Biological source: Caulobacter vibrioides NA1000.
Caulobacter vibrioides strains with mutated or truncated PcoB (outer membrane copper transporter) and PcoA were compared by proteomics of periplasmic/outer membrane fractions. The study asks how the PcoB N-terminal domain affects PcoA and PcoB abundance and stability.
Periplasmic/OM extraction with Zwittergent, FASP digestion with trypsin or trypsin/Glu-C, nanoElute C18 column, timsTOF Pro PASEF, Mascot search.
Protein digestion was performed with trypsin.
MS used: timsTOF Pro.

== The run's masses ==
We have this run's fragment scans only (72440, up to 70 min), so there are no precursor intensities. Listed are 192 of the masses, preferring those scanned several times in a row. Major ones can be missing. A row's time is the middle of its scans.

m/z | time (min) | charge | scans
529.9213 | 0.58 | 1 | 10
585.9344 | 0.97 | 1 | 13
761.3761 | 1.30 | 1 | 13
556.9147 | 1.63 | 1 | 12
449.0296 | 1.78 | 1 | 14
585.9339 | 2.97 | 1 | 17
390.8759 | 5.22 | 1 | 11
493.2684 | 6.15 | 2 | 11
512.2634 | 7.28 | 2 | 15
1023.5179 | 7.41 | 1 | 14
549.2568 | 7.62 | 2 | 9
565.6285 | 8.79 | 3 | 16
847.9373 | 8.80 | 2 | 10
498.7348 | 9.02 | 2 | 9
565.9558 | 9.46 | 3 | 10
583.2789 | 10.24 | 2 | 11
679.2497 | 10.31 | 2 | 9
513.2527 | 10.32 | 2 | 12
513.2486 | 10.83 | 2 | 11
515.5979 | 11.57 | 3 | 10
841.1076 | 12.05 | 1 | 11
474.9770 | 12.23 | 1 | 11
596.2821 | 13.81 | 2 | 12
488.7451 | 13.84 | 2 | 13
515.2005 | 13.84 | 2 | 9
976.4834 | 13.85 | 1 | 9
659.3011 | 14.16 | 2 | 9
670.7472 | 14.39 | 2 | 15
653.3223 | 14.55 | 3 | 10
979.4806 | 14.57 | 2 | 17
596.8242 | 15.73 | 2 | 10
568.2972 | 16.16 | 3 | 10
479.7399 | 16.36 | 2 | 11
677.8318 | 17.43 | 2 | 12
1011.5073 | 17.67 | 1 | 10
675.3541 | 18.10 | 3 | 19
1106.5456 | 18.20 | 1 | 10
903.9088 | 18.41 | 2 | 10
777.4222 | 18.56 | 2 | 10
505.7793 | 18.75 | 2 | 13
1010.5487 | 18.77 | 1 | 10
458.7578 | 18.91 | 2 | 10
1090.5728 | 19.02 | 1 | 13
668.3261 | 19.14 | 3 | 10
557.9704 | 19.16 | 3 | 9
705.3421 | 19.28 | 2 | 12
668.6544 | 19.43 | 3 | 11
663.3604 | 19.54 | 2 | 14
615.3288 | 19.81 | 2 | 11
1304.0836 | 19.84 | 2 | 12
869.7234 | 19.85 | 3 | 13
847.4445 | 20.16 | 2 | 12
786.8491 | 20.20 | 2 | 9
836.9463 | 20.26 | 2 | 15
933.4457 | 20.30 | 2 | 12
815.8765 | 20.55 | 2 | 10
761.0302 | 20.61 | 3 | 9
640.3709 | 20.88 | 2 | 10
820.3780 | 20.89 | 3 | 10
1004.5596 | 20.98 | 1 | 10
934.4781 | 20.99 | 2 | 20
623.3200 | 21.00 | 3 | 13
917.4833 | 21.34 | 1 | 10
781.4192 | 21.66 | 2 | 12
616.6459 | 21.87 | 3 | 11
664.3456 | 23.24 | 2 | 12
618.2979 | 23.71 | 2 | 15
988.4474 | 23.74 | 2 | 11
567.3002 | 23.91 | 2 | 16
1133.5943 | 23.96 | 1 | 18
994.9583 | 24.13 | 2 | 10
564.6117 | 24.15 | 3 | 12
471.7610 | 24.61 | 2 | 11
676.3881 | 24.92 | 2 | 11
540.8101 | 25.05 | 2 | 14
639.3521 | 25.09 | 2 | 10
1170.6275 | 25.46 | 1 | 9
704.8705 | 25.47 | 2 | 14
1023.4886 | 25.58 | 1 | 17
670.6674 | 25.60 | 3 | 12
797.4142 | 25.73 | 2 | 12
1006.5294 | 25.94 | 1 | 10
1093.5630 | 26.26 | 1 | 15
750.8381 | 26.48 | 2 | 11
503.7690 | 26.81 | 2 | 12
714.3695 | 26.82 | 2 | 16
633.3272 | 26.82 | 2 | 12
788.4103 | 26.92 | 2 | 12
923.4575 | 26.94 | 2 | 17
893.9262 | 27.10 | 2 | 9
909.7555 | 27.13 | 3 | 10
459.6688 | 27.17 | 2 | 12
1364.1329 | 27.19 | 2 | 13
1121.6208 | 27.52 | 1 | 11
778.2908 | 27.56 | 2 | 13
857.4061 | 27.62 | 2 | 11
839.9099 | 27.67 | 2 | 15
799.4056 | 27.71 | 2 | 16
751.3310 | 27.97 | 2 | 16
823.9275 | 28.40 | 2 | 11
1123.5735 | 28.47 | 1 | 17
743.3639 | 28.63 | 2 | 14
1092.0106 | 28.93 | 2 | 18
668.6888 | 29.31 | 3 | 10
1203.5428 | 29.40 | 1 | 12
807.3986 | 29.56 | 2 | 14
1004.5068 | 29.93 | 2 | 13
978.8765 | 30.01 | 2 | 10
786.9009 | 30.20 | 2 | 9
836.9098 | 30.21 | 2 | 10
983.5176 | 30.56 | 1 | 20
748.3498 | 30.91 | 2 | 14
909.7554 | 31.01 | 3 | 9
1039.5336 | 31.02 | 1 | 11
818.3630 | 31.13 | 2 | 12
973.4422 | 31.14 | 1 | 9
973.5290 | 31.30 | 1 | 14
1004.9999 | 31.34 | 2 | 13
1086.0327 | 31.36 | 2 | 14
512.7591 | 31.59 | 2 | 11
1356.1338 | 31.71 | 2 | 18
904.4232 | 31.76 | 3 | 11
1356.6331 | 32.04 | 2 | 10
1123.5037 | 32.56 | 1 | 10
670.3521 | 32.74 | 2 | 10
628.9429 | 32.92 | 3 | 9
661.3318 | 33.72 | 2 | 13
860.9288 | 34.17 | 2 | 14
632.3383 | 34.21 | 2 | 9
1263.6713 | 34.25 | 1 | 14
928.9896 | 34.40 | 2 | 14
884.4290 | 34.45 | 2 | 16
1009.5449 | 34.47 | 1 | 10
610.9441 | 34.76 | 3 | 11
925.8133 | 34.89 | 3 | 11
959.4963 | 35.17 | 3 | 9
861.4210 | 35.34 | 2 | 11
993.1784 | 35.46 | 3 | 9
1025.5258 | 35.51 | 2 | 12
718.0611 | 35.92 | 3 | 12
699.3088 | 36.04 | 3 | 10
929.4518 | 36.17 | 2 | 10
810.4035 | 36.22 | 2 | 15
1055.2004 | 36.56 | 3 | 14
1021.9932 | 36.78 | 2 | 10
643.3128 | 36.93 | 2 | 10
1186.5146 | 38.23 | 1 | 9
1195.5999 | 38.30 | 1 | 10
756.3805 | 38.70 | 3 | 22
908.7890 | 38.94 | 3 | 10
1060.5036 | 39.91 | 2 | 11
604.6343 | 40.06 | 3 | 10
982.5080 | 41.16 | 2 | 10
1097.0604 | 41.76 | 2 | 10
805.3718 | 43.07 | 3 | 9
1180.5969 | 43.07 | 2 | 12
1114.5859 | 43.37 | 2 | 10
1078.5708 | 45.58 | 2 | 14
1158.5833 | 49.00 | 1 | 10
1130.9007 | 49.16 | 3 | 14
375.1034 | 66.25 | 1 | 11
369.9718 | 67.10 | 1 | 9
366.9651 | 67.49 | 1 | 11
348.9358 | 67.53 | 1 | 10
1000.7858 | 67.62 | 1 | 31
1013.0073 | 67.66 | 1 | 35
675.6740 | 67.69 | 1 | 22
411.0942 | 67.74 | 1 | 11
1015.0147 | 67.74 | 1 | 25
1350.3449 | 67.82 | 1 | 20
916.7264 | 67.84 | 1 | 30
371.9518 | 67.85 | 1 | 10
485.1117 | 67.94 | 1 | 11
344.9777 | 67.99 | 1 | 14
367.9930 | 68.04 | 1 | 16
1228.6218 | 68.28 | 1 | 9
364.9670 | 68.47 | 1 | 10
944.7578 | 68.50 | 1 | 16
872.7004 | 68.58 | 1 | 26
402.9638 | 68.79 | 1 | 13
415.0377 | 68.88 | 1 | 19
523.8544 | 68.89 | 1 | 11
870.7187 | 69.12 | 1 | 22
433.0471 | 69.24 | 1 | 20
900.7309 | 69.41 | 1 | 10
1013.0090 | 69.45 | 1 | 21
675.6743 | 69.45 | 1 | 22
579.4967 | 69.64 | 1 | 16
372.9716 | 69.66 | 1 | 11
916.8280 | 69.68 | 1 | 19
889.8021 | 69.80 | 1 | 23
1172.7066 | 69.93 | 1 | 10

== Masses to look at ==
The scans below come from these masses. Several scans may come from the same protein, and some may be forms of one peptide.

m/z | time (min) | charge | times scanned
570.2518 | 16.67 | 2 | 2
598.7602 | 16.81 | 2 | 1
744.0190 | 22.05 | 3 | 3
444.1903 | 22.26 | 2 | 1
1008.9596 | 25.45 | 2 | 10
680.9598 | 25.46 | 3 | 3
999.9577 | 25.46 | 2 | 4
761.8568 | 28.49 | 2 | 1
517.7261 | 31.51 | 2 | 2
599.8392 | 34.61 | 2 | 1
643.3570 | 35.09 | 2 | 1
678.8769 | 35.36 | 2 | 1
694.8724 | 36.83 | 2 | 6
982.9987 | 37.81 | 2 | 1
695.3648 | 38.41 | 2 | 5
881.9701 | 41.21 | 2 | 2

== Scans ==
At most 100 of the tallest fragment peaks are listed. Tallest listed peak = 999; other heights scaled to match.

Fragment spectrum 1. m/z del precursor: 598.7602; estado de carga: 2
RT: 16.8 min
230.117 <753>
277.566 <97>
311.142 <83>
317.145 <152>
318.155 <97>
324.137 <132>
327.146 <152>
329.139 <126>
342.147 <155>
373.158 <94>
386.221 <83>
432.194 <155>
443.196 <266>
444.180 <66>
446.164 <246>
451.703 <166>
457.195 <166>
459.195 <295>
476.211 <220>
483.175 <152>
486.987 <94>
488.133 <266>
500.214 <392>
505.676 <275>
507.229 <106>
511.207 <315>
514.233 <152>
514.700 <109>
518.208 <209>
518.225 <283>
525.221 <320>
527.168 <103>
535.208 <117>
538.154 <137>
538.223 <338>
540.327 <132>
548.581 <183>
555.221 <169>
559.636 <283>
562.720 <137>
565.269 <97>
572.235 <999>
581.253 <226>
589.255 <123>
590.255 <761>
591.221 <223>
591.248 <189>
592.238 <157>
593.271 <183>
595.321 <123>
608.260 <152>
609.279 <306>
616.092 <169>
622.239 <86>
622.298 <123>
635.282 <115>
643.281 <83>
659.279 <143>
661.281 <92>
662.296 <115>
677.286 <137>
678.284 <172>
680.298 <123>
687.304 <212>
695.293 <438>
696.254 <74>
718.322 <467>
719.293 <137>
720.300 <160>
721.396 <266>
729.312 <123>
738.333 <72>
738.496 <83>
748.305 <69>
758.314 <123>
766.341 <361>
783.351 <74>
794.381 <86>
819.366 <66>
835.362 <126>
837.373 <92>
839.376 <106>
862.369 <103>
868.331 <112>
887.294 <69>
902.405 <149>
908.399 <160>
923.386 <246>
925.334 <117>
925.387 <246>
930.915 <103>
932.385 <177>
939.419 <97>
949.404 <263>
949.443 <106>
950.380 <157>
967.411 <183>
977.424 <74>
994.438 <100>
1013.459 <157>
Peak labels: 230.12 = y3; 317.15 = y4; 342.15 = b5-18; 443.20 = b6-18; 500.21 = y6-18; 518.23 = y6; 572.24 = y7-17; 589.26 = y7; 590.26 = prec-17^2+; 608.26 = b7; 661.28 = b8-18; 718.32 = y8-18; 719.29 = y8-17; 766.34 = b9; 819.37 = y9-18; 837.37 = y9; 862.37 = b10-18; 939.42 = a11; 949.40 = b11-18; 950.38 = b11-17; 967.41 = b11; 977.42 = y11-18
Best hit: GGSASTFASNSPGG
ID confidence: moderate, 80%
Also possible: none in contention
Protein: TonB-dependent receptor (CCNA_03248, A0A0H3CB68), if the peptide is right

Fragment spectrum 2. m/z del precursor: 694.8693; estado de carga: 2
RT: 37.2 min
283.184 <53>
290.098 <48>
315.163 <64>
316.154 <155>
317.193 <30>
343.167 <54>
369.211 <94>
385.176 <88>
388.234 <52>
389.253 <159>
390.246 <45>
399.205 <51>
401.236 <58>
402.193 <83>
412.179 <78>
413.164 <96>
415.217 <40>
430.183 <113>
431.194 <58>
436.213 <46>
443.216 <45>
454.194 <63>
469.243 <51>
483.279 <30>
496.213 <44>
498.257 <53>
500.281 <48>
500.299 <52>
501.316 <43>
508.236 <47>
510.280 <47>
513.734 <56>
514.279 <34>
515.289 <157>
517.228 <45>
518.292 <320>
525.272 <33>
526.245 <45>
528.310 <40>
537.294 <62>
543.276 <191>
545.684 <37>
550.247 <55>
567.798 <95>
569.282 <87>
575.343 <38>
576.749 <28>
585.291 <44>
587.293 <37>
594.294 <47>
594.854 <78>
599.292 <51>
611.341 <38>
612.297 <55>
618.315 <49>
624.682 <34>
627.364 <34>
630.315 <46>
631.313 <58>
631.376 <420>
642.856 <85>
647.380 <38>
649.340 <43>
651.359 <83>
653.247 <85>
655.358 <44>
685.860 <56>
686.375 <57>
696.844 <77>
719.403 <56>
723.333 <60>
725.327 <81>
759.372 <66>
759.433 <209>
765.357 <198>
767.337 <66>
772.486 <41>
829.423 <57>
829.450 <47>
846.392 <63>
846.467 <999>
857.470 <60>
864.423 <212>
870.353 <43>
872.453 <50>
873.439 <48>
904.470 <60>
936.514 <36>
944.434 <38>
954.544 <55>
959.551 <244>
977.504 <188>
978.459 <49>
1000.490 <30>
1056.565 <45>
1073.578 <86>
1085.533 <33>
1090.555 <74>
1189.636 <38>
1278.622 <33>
Peak labels: 316.15 = b3; 389.25 = y3; 412.18 = b4-18; 413.16 = b4-17; 415.22 = y7-17^2+; 500.28 = y4-18; 518.29 = y4; 525.27 = b5-18; 526.25 = b5-17; 537.29 = y9^2+; 543.28 = b5; 612.30 = b6-18; 630.32 = b6; 631.38 = y5; 642.86 = y11-17^2+; 651.36 = y11^2+; 685.86 = prec-18^2+; 759.43 = y6; 829.45 = y7-17; 846.47 = y7; 959.55 = y8; 1000.49 = b9; 1056.57 = y9-17; 1073.58 = y9
Best hit: SDLNLSQIETIR
ID confidence: very strong, 99%
Also possible: none in contention
Protein: TonB-dependent receptor (CCNA_03248, A0A0H3CB68)

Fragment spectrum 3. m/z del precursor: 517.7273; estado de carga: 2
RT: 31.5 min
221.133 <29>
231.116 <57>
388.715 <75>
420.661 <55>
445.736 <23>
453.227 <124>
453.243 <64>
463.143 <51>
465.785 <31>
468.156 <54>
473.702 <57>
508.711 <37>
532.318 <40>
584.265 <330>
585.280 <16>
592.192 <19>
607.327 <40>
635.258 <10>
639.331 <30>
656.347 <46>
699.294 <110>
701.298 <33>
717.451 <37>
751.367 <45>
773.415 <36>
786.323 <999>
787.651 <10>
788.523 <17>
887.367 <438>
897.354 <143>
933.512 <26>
Peak labels: 231.12 = b2-18; 453.23 = y3; 508.71 = prec-18^2+; 584.27 = y4; 699.29 = y5; 786.32 = y6; 887.37 = y7
Best hit: FTSDMFMR
ID confidence: very strong, 99%
Also possible: none in contention
Protein: TonB-dependent receptor (CCNA_03248, A0A0H3CB68)

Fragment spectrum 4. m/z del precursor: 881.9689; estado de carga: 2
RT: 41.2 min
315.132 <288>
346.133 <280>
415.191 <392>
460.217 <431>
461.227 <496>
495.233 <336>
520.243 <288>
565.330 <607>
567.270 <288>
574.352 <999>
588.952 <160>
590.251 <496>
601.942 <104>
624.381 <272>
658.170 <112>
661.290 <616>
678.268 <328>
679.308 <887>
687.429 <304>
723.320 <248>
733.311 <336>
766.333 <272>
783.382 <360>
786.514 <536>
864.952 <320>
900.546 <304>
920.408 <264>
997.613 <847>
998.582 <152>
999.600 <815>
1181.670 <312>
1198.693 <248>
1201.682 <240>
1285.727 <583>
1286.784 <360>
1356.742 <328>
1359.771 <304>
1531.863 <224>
Peak labels: 460.22 = b5-18; 574.35 = y5; 661.29 = b7-18; 679.31 = b7; 687.43 = y6; 766.33 = b8; 786.51 = y7; 900.55 = y9; 920.41 = b10; 997.61 = y10; 1181.67 = y12-17; 1198.69 = y12; 1285.73 = y13; 1356.74 = y14
Best hit: ASTFASNSPGGVINLISK
ID confidence: weak, 50%
Also possible: ASTFASNSPGGVINLLSK, weak, 50%
Leucine and isoleucine cannot be told apart here.
Protein: TonB-dependent receptor (CCNA_03248, A0A0H3CB68)

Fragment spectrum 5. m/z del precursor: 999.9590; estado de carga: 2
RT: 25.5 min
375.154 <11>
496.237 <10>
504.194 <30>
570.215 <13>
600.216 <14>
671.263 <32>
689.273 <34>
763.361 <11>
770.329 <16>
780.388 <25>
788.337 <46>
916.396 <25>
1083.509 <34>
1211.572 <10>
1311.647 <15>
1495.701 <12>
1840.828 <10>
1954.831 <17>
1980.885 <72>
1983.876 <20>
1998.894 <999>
Peak labels: 375.15 = b4; 496.24 = y4; 504.19 = b5; 600.22 = b7-18; 671.26 = b8-18; 689.27 = b8; 763.36 = y7-17; 770.33 = b9-18; 780.39 = y7; 788.34 = b9; 916.40 = b10; 1083.51 = y10; 1211.57 = y11; 1495.70 = y15; 1840.83 = y18; 1998.89 = prec
Best hit: TGDTEGGAVQGT(-h2o)YGLNYGEK
ID confidence: weak, 40%
Also possible: none in contention
Protein: TonB-dependent receptor (CCNA_03248, A0A0H3CB68), if the peptide is right

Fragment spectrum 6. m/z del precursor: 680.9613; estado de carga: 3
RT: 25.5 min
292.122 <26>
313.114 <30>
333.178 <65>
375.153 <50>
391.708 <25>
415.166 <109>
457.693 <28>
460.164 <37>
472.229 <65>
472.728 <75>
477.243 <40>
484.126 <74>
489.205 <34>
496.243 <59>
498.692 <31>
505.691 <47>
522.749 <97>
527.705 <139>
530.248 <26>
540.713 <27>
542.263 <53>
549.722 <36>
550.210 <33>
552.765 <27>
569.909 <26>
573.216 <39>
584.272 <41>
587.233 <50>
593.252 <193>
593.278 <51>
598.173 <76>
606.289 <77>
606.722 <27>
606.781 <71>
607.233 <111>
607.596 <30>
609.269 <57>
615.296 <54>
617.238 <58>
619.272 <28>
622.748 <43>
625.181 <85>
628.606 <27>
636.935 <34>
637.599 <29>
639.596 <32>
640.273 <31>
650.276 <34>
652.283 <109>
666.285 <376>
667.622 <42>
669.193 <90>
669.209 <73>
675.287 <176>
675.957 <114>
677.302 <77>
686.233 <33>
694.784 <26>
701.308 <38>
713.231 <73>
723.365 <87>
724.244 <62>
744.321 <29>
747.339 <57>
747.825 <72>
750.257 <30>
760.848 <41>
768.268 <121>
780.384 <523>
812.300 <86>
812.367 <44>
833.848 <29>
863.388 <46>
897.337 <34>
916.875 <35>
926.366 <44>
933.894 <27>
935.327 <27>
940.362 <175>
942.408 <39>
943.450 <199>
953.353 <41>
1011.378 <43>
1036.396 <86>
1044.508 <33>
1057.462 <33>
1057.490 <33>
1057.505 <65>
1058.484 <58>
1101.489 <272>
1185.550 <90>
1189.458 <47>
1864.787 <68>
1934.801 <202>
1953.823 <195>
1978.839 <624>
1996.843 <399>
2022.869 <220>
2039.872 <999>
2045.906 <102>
Peak labels: 333.18 = y3; 375.15 = b4; 472.23 = y8^2+; 472.73 = y8^2+ isotope; 496.24 = y4; 522.75 = y9^2+; 542.26 = y10-18^2+; 593.25 = y5-17; 606.29 = y11-18^2+; 606.78 = y11-17^2+; 615.30 = y11^2+; 675.29 = prec-17^3+; 713.23 = b8; 723.37 = y6; 780.38 = y7; 812.30 = b9; 940.36 = b10; 943.45 = y8; 1044.51 = y9; 1864.79 = y18-18
Best hit: TGDTEGGAVQGTYGLNYGEK + an aluminium ion in place of three protons (+23.958 Da) (site open)
ID confidence: strong, 90%
Also possible: none in contention
Protein: TonB-dependent receptor (CCNA_03248, A0A0H3CB68)

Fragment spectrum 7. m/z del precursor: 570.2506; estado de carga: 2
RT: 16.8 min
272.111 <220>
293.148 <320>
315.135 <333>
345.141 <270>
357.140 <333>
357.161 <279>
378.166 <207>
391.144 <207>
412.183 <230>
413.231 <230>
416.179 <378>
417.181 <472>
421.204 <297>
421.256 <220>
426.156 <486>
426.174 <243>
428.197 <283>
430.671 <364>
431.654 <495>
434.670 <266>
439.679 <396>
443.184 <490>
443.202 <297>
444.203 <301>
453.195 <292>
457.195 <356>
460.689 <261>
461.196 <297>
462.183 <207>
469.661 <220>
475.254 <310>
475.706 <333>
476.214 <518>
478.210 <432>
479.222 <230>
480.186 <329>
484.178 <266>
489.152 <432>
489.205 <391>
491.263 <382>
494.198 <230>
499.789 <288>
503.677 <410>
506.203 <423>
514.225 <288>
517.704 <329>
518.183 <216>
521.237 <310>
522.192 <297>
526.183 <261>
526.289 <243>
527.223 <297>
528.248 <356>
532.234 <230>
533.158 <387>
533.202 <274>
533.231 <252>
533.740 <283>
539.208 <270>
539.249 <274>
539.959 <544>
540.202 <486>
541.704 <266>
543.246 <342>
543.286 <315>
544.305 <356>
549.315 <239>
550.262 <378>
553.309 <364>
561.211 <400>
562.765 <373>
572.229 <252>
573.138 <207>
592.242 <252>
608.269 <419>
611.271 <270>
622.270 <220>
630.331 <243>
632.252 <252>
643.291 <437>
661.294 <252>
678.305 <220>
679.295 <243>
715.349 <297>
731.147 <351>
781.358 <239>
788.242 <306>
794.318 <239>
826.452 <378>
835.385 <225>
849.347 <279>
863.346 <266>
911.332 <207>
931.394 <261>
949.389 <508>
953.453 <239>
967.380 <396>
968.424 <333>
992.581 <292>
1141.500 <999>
Peak labels: 357.14 = y4-17; 443.18 = b6-18; 461.20 = b6; 514.23 = y6-18; 532.23 = y6; 608.27 = b7; 661.29 = b8-18; 679.30 = b8; 863.35 = b10-17; 949.39 = b11-18
Best hit: GGSASTFASNSPG
ID confidence: weak, 40%
Also possible: none in contention
Protein: TonB-dependent receptor (CCNA_03248, A0A0H3CB68), if the peptide is right

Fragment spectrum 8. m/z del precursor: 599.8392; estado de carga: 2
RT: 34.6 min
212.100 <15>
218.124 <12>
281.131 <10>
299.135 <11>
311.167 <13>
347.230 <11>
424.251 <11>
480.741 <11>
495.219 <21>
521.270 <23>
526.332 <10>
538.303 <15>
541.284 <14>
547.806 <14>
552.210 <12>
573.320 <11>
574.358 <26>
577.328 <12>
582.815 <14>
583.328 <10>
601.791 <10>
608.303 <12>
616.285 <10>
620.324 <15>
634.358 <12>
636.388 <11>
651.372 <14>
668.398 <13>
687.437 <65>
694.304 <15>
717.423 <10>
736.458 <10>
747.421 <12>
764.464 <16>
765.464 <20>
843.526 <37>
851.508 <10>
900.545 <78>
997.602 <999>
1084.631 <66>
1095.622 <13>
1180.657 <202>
Peak labels: 299.14 = b3; 347.23 = y3; 424.25 = int(PGGVI); 495.22 = b6-17; 574.36 = y5; 608.30 = b7-17; 687.44 = y6; 843.53 = y8; 900.55 = y9; 997.60 = y10; 1084.63 = y11
Best hit: NSPGGVINLISK
ID confidence: weak, 50%
Also possible: NSPGGVINLLSK, weak, 50%
Leucine and isoleucine cannot be told apart here.
Protein: TonB-dependent receptor (CCNA_03248, A0A0H3CB68)

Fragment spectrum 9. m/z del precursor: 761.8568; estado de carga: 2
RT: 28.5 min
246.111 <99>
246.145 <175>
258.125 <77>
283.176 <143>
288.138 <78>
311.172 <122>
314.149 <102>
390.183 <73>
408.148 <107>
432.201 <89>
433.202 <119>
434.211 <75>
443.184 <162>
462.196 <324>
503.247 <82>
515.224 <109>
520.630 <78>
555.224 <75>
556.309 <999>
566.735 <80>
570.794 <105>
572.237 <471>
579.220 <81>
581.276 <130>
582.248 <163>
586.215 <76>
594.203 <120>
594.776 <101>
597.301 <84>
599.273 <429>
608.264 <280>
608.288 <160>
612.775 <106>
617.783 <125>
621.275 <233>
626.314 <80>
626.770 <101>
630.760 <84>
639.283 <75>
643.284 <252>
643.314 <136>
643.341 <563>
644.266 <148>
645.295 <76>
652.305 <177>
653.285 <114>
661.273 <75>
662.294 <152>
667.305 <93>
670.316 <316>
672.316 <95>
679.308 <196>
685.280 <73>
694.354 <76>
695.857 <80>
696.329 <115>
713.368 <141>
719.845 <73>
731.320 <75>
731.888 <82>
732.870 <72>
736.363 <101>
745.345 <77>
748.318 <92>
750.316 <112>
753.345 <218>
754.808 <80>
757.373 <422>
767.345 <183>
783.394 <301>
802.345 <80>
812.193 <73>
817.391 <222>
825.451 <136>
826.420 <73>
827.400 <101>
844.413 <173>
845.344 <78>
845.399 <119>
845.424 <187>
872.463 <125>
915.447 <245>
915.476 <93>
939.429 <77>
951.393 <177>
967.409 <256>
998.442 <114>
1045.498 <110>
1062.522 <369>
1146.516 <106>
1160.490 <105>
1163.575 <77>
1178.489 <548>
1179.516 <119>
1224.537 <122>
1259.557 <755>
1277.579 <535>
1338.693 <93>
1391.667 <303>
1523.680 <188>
Peak labels: 246.11 = int(SAS); 246.15 = y2; 311.17 = int(PGGV); 443.18 = b6-18; 556.31 = y6; 608.26 = b7; 626.31 = y7-17; 643.34 = y7; 679.31 = b8; 748.32 = b9-18; 753.35 = prec-17^2+; 757.37 = y8; 826.42 = y9-18; 827.40 = y9-17; 844.41 = y9; 845.42 = y9 isotope; 915.45 = y10; 967.41 = b11; 1045.50 = y11-17; 1062.52 = y11; 1160.49 = b14-18; 1163.58 = y12; 1178.49 = b14; 1259.56 = b15-18; 1277.58 = b15; 1391.67 = y15-17
Best hit: GGSASTFASNSPGGVIN
ID confidence: very strong, 99%
Also possible: none in contention
Protein: TonB-dependent receptor (CCNA_03248, A0A0H3CB68)

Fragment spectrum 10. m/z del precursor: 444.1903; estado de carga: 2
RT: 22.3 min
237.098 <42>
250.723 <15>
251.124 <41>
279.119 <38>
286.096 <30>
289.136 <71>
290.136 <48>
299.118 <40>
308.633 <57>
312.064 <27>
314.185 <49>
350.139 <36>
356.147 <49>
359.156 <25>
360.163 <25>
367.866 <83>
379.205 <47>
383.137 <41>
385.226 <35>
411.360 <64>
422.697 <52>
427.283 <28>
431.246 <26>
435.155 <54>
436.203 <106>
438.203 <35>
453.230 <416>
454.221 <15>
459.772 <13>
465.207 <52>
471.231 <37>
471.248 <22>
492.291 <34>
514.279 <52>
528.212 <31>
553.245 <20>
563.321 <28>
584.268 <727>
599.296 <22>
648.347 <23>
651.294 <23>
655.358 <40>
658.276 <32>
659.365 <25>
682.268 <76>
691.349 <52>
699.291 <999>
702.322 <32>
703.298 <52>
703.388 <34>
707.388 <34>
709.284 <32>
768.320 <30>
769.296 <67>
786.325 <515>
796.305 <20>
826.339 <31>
Relative to scan 3, this peptide measures about 147.07 Da lighter. Recurring here: scan 3's y3, y4, y5 and y6.
Peak labels: 289.14 = y2-17; 435.16 = b4; 436.20 = y3-17; 453.23 = y3; 584.27 = y4; 682.27 = y5-17; 699.29 = y5; 768.32 = y6-18; 769.30 = y6-17; 786.33 = y6
Best hit: TSDMFMR
ID confidence: very strong, 98%
Also possible: none in contention
Protein: TonB-dependent receptor (CCNA_03248, A0A0H3CB68)

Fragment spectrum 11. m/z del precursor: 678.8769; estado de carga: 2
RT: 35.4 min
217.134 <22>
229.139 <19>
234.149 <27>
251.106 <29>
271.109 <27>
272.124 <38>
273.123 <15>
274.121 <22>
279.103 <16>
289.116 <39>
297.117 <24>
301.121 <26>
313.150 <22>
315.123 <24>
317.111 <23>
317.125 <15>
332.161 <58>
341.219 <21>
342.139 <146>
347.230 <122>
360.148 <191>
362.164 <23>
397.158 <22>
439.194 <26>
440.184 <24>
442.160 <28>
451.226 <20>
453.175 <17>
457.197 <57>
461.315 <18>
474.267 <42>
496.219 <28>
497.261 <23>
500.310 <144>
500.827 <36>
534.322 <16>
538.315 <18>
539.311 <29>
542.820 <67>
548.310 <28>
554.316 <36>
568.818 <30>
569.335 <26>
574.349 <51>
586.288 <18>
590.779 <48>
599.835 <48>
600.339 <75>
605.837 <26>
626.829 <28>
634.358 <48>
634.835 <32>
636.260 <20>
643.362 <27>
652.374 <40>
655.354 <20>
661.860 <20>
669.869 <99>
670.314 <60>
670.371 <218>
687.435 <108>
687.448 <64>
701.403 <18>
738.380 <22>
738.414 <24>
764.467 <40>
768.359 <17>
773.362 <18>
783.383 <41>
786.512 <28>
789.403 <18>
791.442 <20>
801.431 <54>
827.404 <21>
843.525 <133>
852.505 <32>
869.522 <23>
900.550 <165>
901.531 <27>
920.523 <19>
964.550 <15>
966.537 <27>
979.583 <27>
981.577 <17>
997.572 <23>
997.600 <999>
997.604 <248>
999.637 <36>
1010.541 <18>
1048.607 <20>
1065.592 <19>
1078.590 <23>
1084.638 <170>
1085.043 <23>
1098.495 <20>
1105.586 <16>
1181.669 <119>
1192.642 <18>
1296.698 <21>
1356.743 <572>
Peak labels: 234.15 = y2; 273.12 = b3; 289.12 = int(SNS); 341.22 = int(INL); 342.14 = b4-18; 347.23 = y3; 360.15 = b4; 439.19 = b5-18; 440.18 = b5-17; 457.20 = b5; 496.22 = b6-18; 542.82 = y11^2+; 574.35 = y5; 599.84 = y12^2+; 634.36 = y13-18^2+; 634.84 = y13-17^2+; 643.36 = y13^2+; 669.87 = prec-18^2+; 670.31 = b8; 670.37 = prec-17^2+; 687.44 = y6; 786.51 = y7; 843.53 = y8; 900.55 = y9; 979.58 = y10-18; 997.60 = y10; 1010.54 = b11; 1084.64 = y11; 1105.59 = b12-18; 1181.67 = y12-17; 1192.64 = b13-18; 1356.74 = prec
Best hit: ASNSPGGVINLISK
ID confidence: weak, 50%
Also possible: ASNSPGGVINLLSK, weak, 50%
Leucine and isoleucine cannot be told apart here.
Protein: TonB-dependent receptor (CCNA_03248, A0A0H3CB68)

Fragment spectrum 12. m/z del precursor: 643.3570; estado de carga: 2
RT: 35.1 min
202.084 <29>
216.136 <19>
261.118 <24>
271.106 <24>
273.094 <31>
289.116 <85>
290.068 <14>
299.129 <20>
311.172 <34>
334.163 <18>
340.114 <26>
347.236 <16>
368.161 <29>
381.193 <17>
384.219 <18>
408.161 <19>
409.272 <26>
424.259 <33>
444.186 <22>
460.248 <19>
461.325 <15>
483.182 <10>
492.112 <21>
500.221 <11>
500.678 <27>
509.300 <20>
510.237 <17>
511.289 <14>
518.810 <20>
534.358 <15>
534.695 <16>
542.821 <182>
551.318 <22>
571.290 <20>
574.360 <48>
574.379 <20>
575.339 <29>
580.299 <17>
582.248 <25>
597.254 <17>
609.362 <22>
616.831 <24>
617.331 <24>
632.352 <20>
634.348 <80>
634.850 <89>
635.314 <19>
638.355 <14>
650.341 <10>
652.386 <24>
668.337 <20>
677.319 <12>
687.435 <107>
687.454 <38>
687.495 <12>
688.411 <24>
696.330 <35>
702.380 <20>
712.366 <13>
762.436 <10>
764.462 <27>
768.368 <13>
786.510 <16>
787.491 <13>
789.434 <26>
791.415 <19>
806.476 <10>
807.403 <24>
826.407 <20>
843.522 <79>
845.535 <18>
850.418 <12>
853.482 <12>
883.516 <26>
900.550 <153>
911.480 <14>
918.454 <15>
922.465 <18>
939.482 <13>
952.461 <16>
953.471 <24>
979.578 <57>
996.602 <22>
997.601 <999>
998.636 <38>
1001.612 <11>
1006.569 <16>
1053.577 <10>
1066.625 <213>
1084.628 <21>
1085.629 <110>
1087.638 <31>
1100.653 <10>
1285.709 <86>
Peak labels: 202.08 = b2; 216.14 = y2-18; 261.12 = a3; 271.11 = b3-18; 289.12 = b3; 311.17 = int(PGGV); 347.24 = y3; 368.16 = b4-18; 483.18 = b6-17; 542.82 = y11^2+; 574.36 = y5; 582.25 = b7-17; 634.35 = prec-18^2+; 634.85 = prec-17^2+; 687.44 = y6; 712.37 = b8; 786.51 = y7; 826.41 = b9; 843.52 = y8; 883.52 = y9-17; 900.55 = y9; 922.47 = b10-17; 939.48 = b10; 979.58 = y10-18; 997.60 = y10; 1066.63 = y11-18; 1084.63 = y11; 1285.71 = prec
Best hit: SNSPGGVINLISK
ID confidence: weak, 50%
Also possible: SNSPGGVINLLSK, weak, 50%
Leucine and isoleucine cannot be told apart here.
Protein: TonB-dependent receptor (CCNA_03248, A0A0H3CB68)

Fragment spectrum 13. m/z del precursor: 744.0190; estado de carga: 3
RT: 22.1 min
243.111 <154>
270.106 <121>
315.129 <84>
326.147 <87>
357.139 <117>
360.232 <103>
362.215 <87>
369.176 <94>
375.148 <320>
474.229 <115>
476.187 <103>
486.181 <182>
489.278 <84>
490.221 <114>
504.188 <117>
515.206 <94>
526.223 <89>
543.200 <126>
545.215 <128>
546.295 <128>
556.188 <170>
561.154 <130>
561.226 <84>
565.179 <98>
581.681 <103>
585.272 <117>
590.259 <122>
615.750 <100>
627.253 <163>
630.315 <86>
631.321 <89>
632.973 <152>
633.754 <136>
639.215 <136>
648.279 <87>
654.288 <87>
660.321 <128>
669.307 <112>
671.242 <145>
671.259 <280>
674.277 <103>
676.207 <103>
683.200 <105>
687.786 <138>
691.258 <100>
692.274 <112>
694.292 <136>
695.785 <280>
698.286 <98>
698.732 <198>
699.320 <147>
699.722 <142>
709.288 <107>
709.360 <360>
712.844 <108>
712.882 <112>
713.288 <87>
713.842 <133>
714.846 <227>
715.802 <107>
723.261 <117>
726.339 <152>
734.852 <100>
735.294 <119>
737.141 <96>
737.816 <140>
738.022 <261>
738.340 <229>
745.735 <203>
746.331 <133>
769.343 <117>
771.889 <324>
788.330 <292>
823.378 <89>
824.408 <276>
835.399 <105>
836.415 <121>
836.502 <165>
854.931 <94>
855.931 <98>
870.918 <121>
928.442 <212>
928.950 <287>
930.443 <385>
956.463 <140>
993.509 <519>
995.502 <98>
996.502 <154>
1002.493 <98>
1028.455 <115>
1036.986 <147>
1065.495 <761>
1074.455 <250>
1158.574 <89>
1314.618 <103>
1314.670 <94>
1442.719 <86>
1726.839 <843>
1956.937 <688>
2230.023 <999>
Peak labels: 315.13 = int(EGGA); 357.14 = b4-18; 360.23 = y2; 375.15 = b4; 486.18 = b5-18; 489.28 = y3; 504.19 = b5; 543.20 = b6-18; 546.30 = y4; 561.23 = b6; 671.26 = b8-18; 709.36 = y5; 712.84 = y12-18^2+; 738.02 = prec-18^3+; 738.34 = prec-17^3+; 788.33 = b9; 835.40 = y15^2+; 854.93 = y16-18^2+; 928.44 = y17^2+; 928.95 = y17^2+ isotope; 993.51 = y8; 1028.46 = b20^2+; 1074.46 = b12; 1314.62 = y11; 1442.72 = y12; 1726.84 = y16; 1956.94 = y18; 2230.02 = prec
Best hit: TGDTEGGAVQGTYGLNYGEK(cam)R
ID confidence: moderate, 75%
Also possible: none in contention
Protein: TonB-dependent receptor (CCNA_03248, A0A0H3CB68), if the peptide is right

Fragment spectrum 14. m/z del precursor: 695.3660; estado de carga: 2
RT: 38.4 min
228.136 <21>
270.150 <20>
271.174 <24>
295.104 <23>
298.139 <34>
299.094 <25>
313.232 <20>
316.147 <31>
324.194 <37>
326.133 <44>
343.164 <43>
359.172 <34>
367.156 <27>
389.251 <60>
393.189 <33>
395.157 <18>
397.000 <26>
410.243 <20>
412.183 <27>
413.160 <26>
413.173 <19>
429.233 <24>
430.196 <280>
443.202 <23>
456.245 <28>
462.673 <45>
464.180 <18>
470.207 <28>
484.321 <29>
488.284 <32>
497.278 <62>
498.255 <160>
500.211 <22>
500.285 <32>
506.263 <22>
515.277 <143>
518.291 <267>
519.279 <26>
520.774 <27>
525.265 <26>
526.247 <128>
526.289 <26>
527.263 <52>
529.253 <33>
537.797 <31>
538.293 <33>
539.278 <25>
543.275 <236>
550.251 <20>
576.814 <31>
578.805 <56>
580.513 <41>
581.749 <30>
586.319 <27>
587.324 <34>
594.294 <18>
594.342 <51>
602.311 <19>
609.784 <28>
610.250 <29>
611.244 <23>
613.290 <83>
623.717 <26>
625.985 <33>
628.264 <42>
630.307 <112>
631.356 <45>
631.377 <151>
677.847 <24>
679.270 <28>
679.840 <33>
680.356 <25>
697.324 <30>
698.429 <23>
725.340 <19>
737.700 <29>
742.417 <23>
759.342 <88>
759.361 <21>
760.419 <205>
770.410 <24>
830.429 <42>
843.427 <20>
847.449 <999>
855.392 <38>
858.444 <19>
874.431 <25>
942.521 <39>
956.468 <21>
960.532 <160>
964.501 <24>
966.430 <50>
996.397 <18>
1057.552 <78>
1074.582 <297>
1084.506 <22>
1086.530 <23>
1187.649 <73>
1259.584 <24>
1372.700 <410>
Compared with scan 2, the neutral mass is about 0.99 Da heavier. The peaks in common include that scan's b3, b5, b6, y3, y4 and y5. Moved by the same mass, divided by the ion's charge: scan 2's y6 to 760.42, y7 to 847.45, y8 to 960.53, y9 to 1074.58, y9^2+ to 537.80.
Peak labels: 228.14 = int(LN); 271.17 = y2-17; 298.14 = b3-18; 316.15 = b3; 389.25 = y3; 412.18 = b4-18; 413.16 = b4-17; 430.20 = b4; 456.25 = int(DLNL); 500.29 = y4-18; 518.29 = y4; 525.27 = b5-18; 526.25 = b5-17; 537.80 = y9^2+; 543.28 = b5; 594.34 = y10^2+; 602.31 = a6; 613.29 = b6-17; 630.31 = b6; 631.38 = y5; 742.42 = y6-18; 759.36 = b7; 760.42 = y6; 830.43 = y7-17; 847.45 = y7; 855.39 = b8-17; 942.52 = y8-18; 960.53 = y8; 1057.55 = y9-17; 1074.58 = y9; 1084.51 = b10-18; 1187.65 = y10
Best hit: SDLNLSQ(deam)IETIR
ID confidence: very strong, 99%
Also possible: none in contention
Protein: TonB-dependent receptor (CCNA_03248, A0A0H3CB68)

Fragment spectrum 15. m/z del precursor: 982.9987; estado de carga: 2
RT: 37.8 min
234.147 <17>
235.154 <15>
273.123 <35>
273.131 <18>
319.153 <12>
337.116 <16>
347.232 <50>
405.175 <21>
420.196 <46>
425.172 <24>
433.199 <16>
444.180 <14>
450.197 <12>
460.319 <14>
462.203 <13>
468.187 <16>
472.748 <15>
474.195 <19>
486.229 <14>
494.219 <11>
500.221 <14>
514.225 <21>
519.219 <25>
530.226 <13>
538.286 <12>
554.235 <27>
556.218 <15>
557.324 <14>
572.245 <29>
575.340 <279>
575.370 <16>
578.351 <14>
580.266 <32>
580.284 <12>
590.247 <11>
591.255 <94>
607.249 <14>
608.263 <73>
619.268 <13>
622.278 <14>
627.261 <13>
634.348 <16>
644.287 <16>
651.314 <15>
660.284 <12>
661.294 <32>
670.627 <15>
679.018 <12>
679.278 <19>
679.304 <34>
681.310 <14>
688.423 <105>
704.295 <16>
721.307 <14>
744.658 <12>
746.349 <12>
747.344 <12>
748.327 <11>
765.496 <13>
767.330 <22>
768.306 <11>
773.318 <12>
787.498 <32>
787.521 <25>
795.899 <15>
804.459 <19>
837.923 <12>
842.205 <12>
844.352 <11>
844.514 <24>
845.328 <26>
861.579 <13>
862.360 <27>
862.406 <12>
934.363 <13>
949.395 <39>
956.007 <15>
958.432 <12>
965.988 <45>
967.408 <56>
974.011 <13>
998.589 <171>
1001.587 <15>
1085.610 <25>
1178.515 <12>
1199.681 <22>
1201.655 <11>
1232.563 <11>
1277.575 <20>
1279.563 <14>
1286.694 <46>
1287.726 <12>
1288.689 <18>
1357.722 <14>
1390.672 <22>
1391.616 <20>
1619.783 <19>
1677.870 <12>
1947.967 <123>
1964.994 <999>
Peak labels: 234.15 = y2; 273.12 = b4; 347.23 = y3; 460.32 = y4; 557.32 = y5-18; 575.34 = y5; 590.25 = b7-18; 608.26 = b7; 651.31 = a8; 661.29 = b8-18; 679.30 = b8; 688.42 = y6; 748.33 = b9-18; 787.50 = y7; 837.92 = y17-18^2+; 844.51 = y8; 862.36 = b10-18; 949.40 = b11-18; 967.41 = b11; 974.01 = prec-18^2+; 998.59 = y10; 1085.61 = y11; 1178.52 = b14; 1199.68 = y12; 1277.58 = b15; 1286.69 = y13; 1357.72 = y14; 1390.67 = b16; 1964.99 = prec
Best hit: GGSASTFASNSPGGVIN(deam)LISK
ID confidence: weak, 50%
Also possible: GGSASTFASNSPGGVIN(deam)LLSK, weak, 50%
Leucine and isoleucine cannot be told apart here.
Protein: TonB-dependent receptor (CCNA_03248, A0A0H3CB68)

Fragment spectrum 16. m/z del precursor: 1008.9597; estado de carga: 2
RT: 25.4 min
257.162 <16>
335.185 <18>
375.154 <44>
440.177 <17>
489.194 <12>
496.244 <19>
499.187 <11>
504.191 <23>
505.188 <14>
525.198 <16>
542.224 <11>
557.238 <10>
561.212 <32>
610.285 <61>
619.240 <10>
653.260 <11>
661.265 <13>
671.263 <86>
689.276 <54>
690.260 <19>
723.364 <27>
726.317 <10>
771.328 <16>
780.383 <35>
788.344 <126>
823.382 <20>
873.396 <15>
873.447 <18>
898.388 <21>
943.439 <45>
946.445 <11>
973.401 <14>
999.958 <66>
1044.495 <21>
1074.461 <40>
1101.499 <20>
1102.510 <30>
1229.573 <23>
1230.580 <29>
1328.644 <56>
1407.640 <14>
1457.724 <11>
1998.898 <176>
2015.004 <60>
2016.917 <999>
Against scan 6, the neutral mass is about 23.96 Da lighter. The peaks in common include that scan's b4, y4, y6, y7, y8 and y9. Moved by the same mass: that scan's b8 to 689.28, b9 to 788.34.
Peak labels: 375.15 = b4; 496.24 = y4; 504.19 = b5; 561.21 = b6; 610.29 = y5; 671.26 = b8-18; 689.28 = b8; 723.36 = y6; 780.38 = y7; 788.34 = b9; 898.39 = b10-18; 943.44 = y8; 999.96 = prec-18^2+; 1044.50 = y9; 1074.46 = b12; 1229.57 = y11; 1230.58 = y11 isotope; 1328.64 = y12; 1407.64 = b15; 2016.92 = prec
Best hit: TGDTEGGAVQGTYGLNYGEK
ID confidence: very strong, 99%
Also possible: none in contention
Protein: TonB-dependent receptor (CCNA_03248, A0A0H3CB68)

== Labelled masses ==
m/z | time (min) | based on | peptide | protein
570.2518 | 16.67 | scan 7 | GGSASTFASNSPG (only a guess) | TonB-dependent receptor (A0A0H3CB68), if the peptide is right
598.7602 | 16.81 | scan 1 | GGSASTFASNSPGG (uncertain) | TonB-dependent receptor (A0A0H3CB68), if the peptide is right
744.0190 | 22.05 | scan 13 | TGDTEGGAVQGTYGLNYGEK(cam)R (uncertain) | TonB-dependent receptor (A0A0H3CB68), if the peptide is right
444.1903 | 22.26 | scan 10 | TSDMFMR | TonB-dependent receptor (A0A0H3CB68)
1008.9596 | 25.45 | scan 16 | TGDTEGGAVQGTYGLNYGEK | TonB-dependent receptor (A0A0H3CB68)
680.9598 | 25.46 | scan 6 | TGDTEGGAVQGTYGLNYGEK, carrying an aluminium ion in place of three protons (+23.958 Da) at an undetermined site | TonB-dependent receptor (A0A0H3CB68)
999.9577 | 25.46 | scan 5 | TGDTEGGAVQGT(-h2o)YGLNYGEK (only a guess) | TonB-dependent receptor (A0A0H3CB68), if the peptide is right
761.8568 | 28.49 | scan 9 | GGSASTFASNSPGGVIN | TonB-dependent receptor (A0A0H3CB68)
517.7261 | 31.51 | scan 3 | FTSDMFMR | TonB-dependent receptor (A0A0H3CB68)
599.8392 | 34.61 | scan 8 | NSPGGVINLISK (I or L uncertain) | TonB-dependent receptor (A0A0H3CB68)
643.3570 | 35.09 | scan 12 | SNSPGGVINLISK (I or L uncertain) | TonB-dependent receptor (A0A0H3CB68)
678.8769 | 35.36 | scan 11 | ASNSPGGVINLISK (I or L uncertain) | TonB-dependent receptor (A0A0H3CB68)
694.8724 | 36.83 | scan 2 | SDLNLSQIETIR | TonB-dependent receptor (A0A0H3CB68)
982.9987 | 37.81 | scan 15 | GGSASTFASNSPGGVIN(deam)LISK (I or L uncertain) | TonB-dependent receptor (A0A0H3CB68)
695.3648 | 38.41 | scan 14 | SDLNLSQ(deam)IETIR | TonB-dependent receptor (A0A0H3CB68)
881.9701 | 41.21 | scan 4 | ASTFASNSPGGVINLISK (I or L uncertain) | TonB-dependent receptor (A0A0H3CB68)

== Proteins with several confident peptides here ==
- Scans 2, 3, 4, 6, 8, 9, 10, 11, 12, 14, 15 and 16: 10 peptides of TonB-dependent receptor (CCNA_03248, A0A0H3CB68). These scans cover residues 138-198 of its 837 residues. Scans 1, 5, 7 and 13 may belong here too.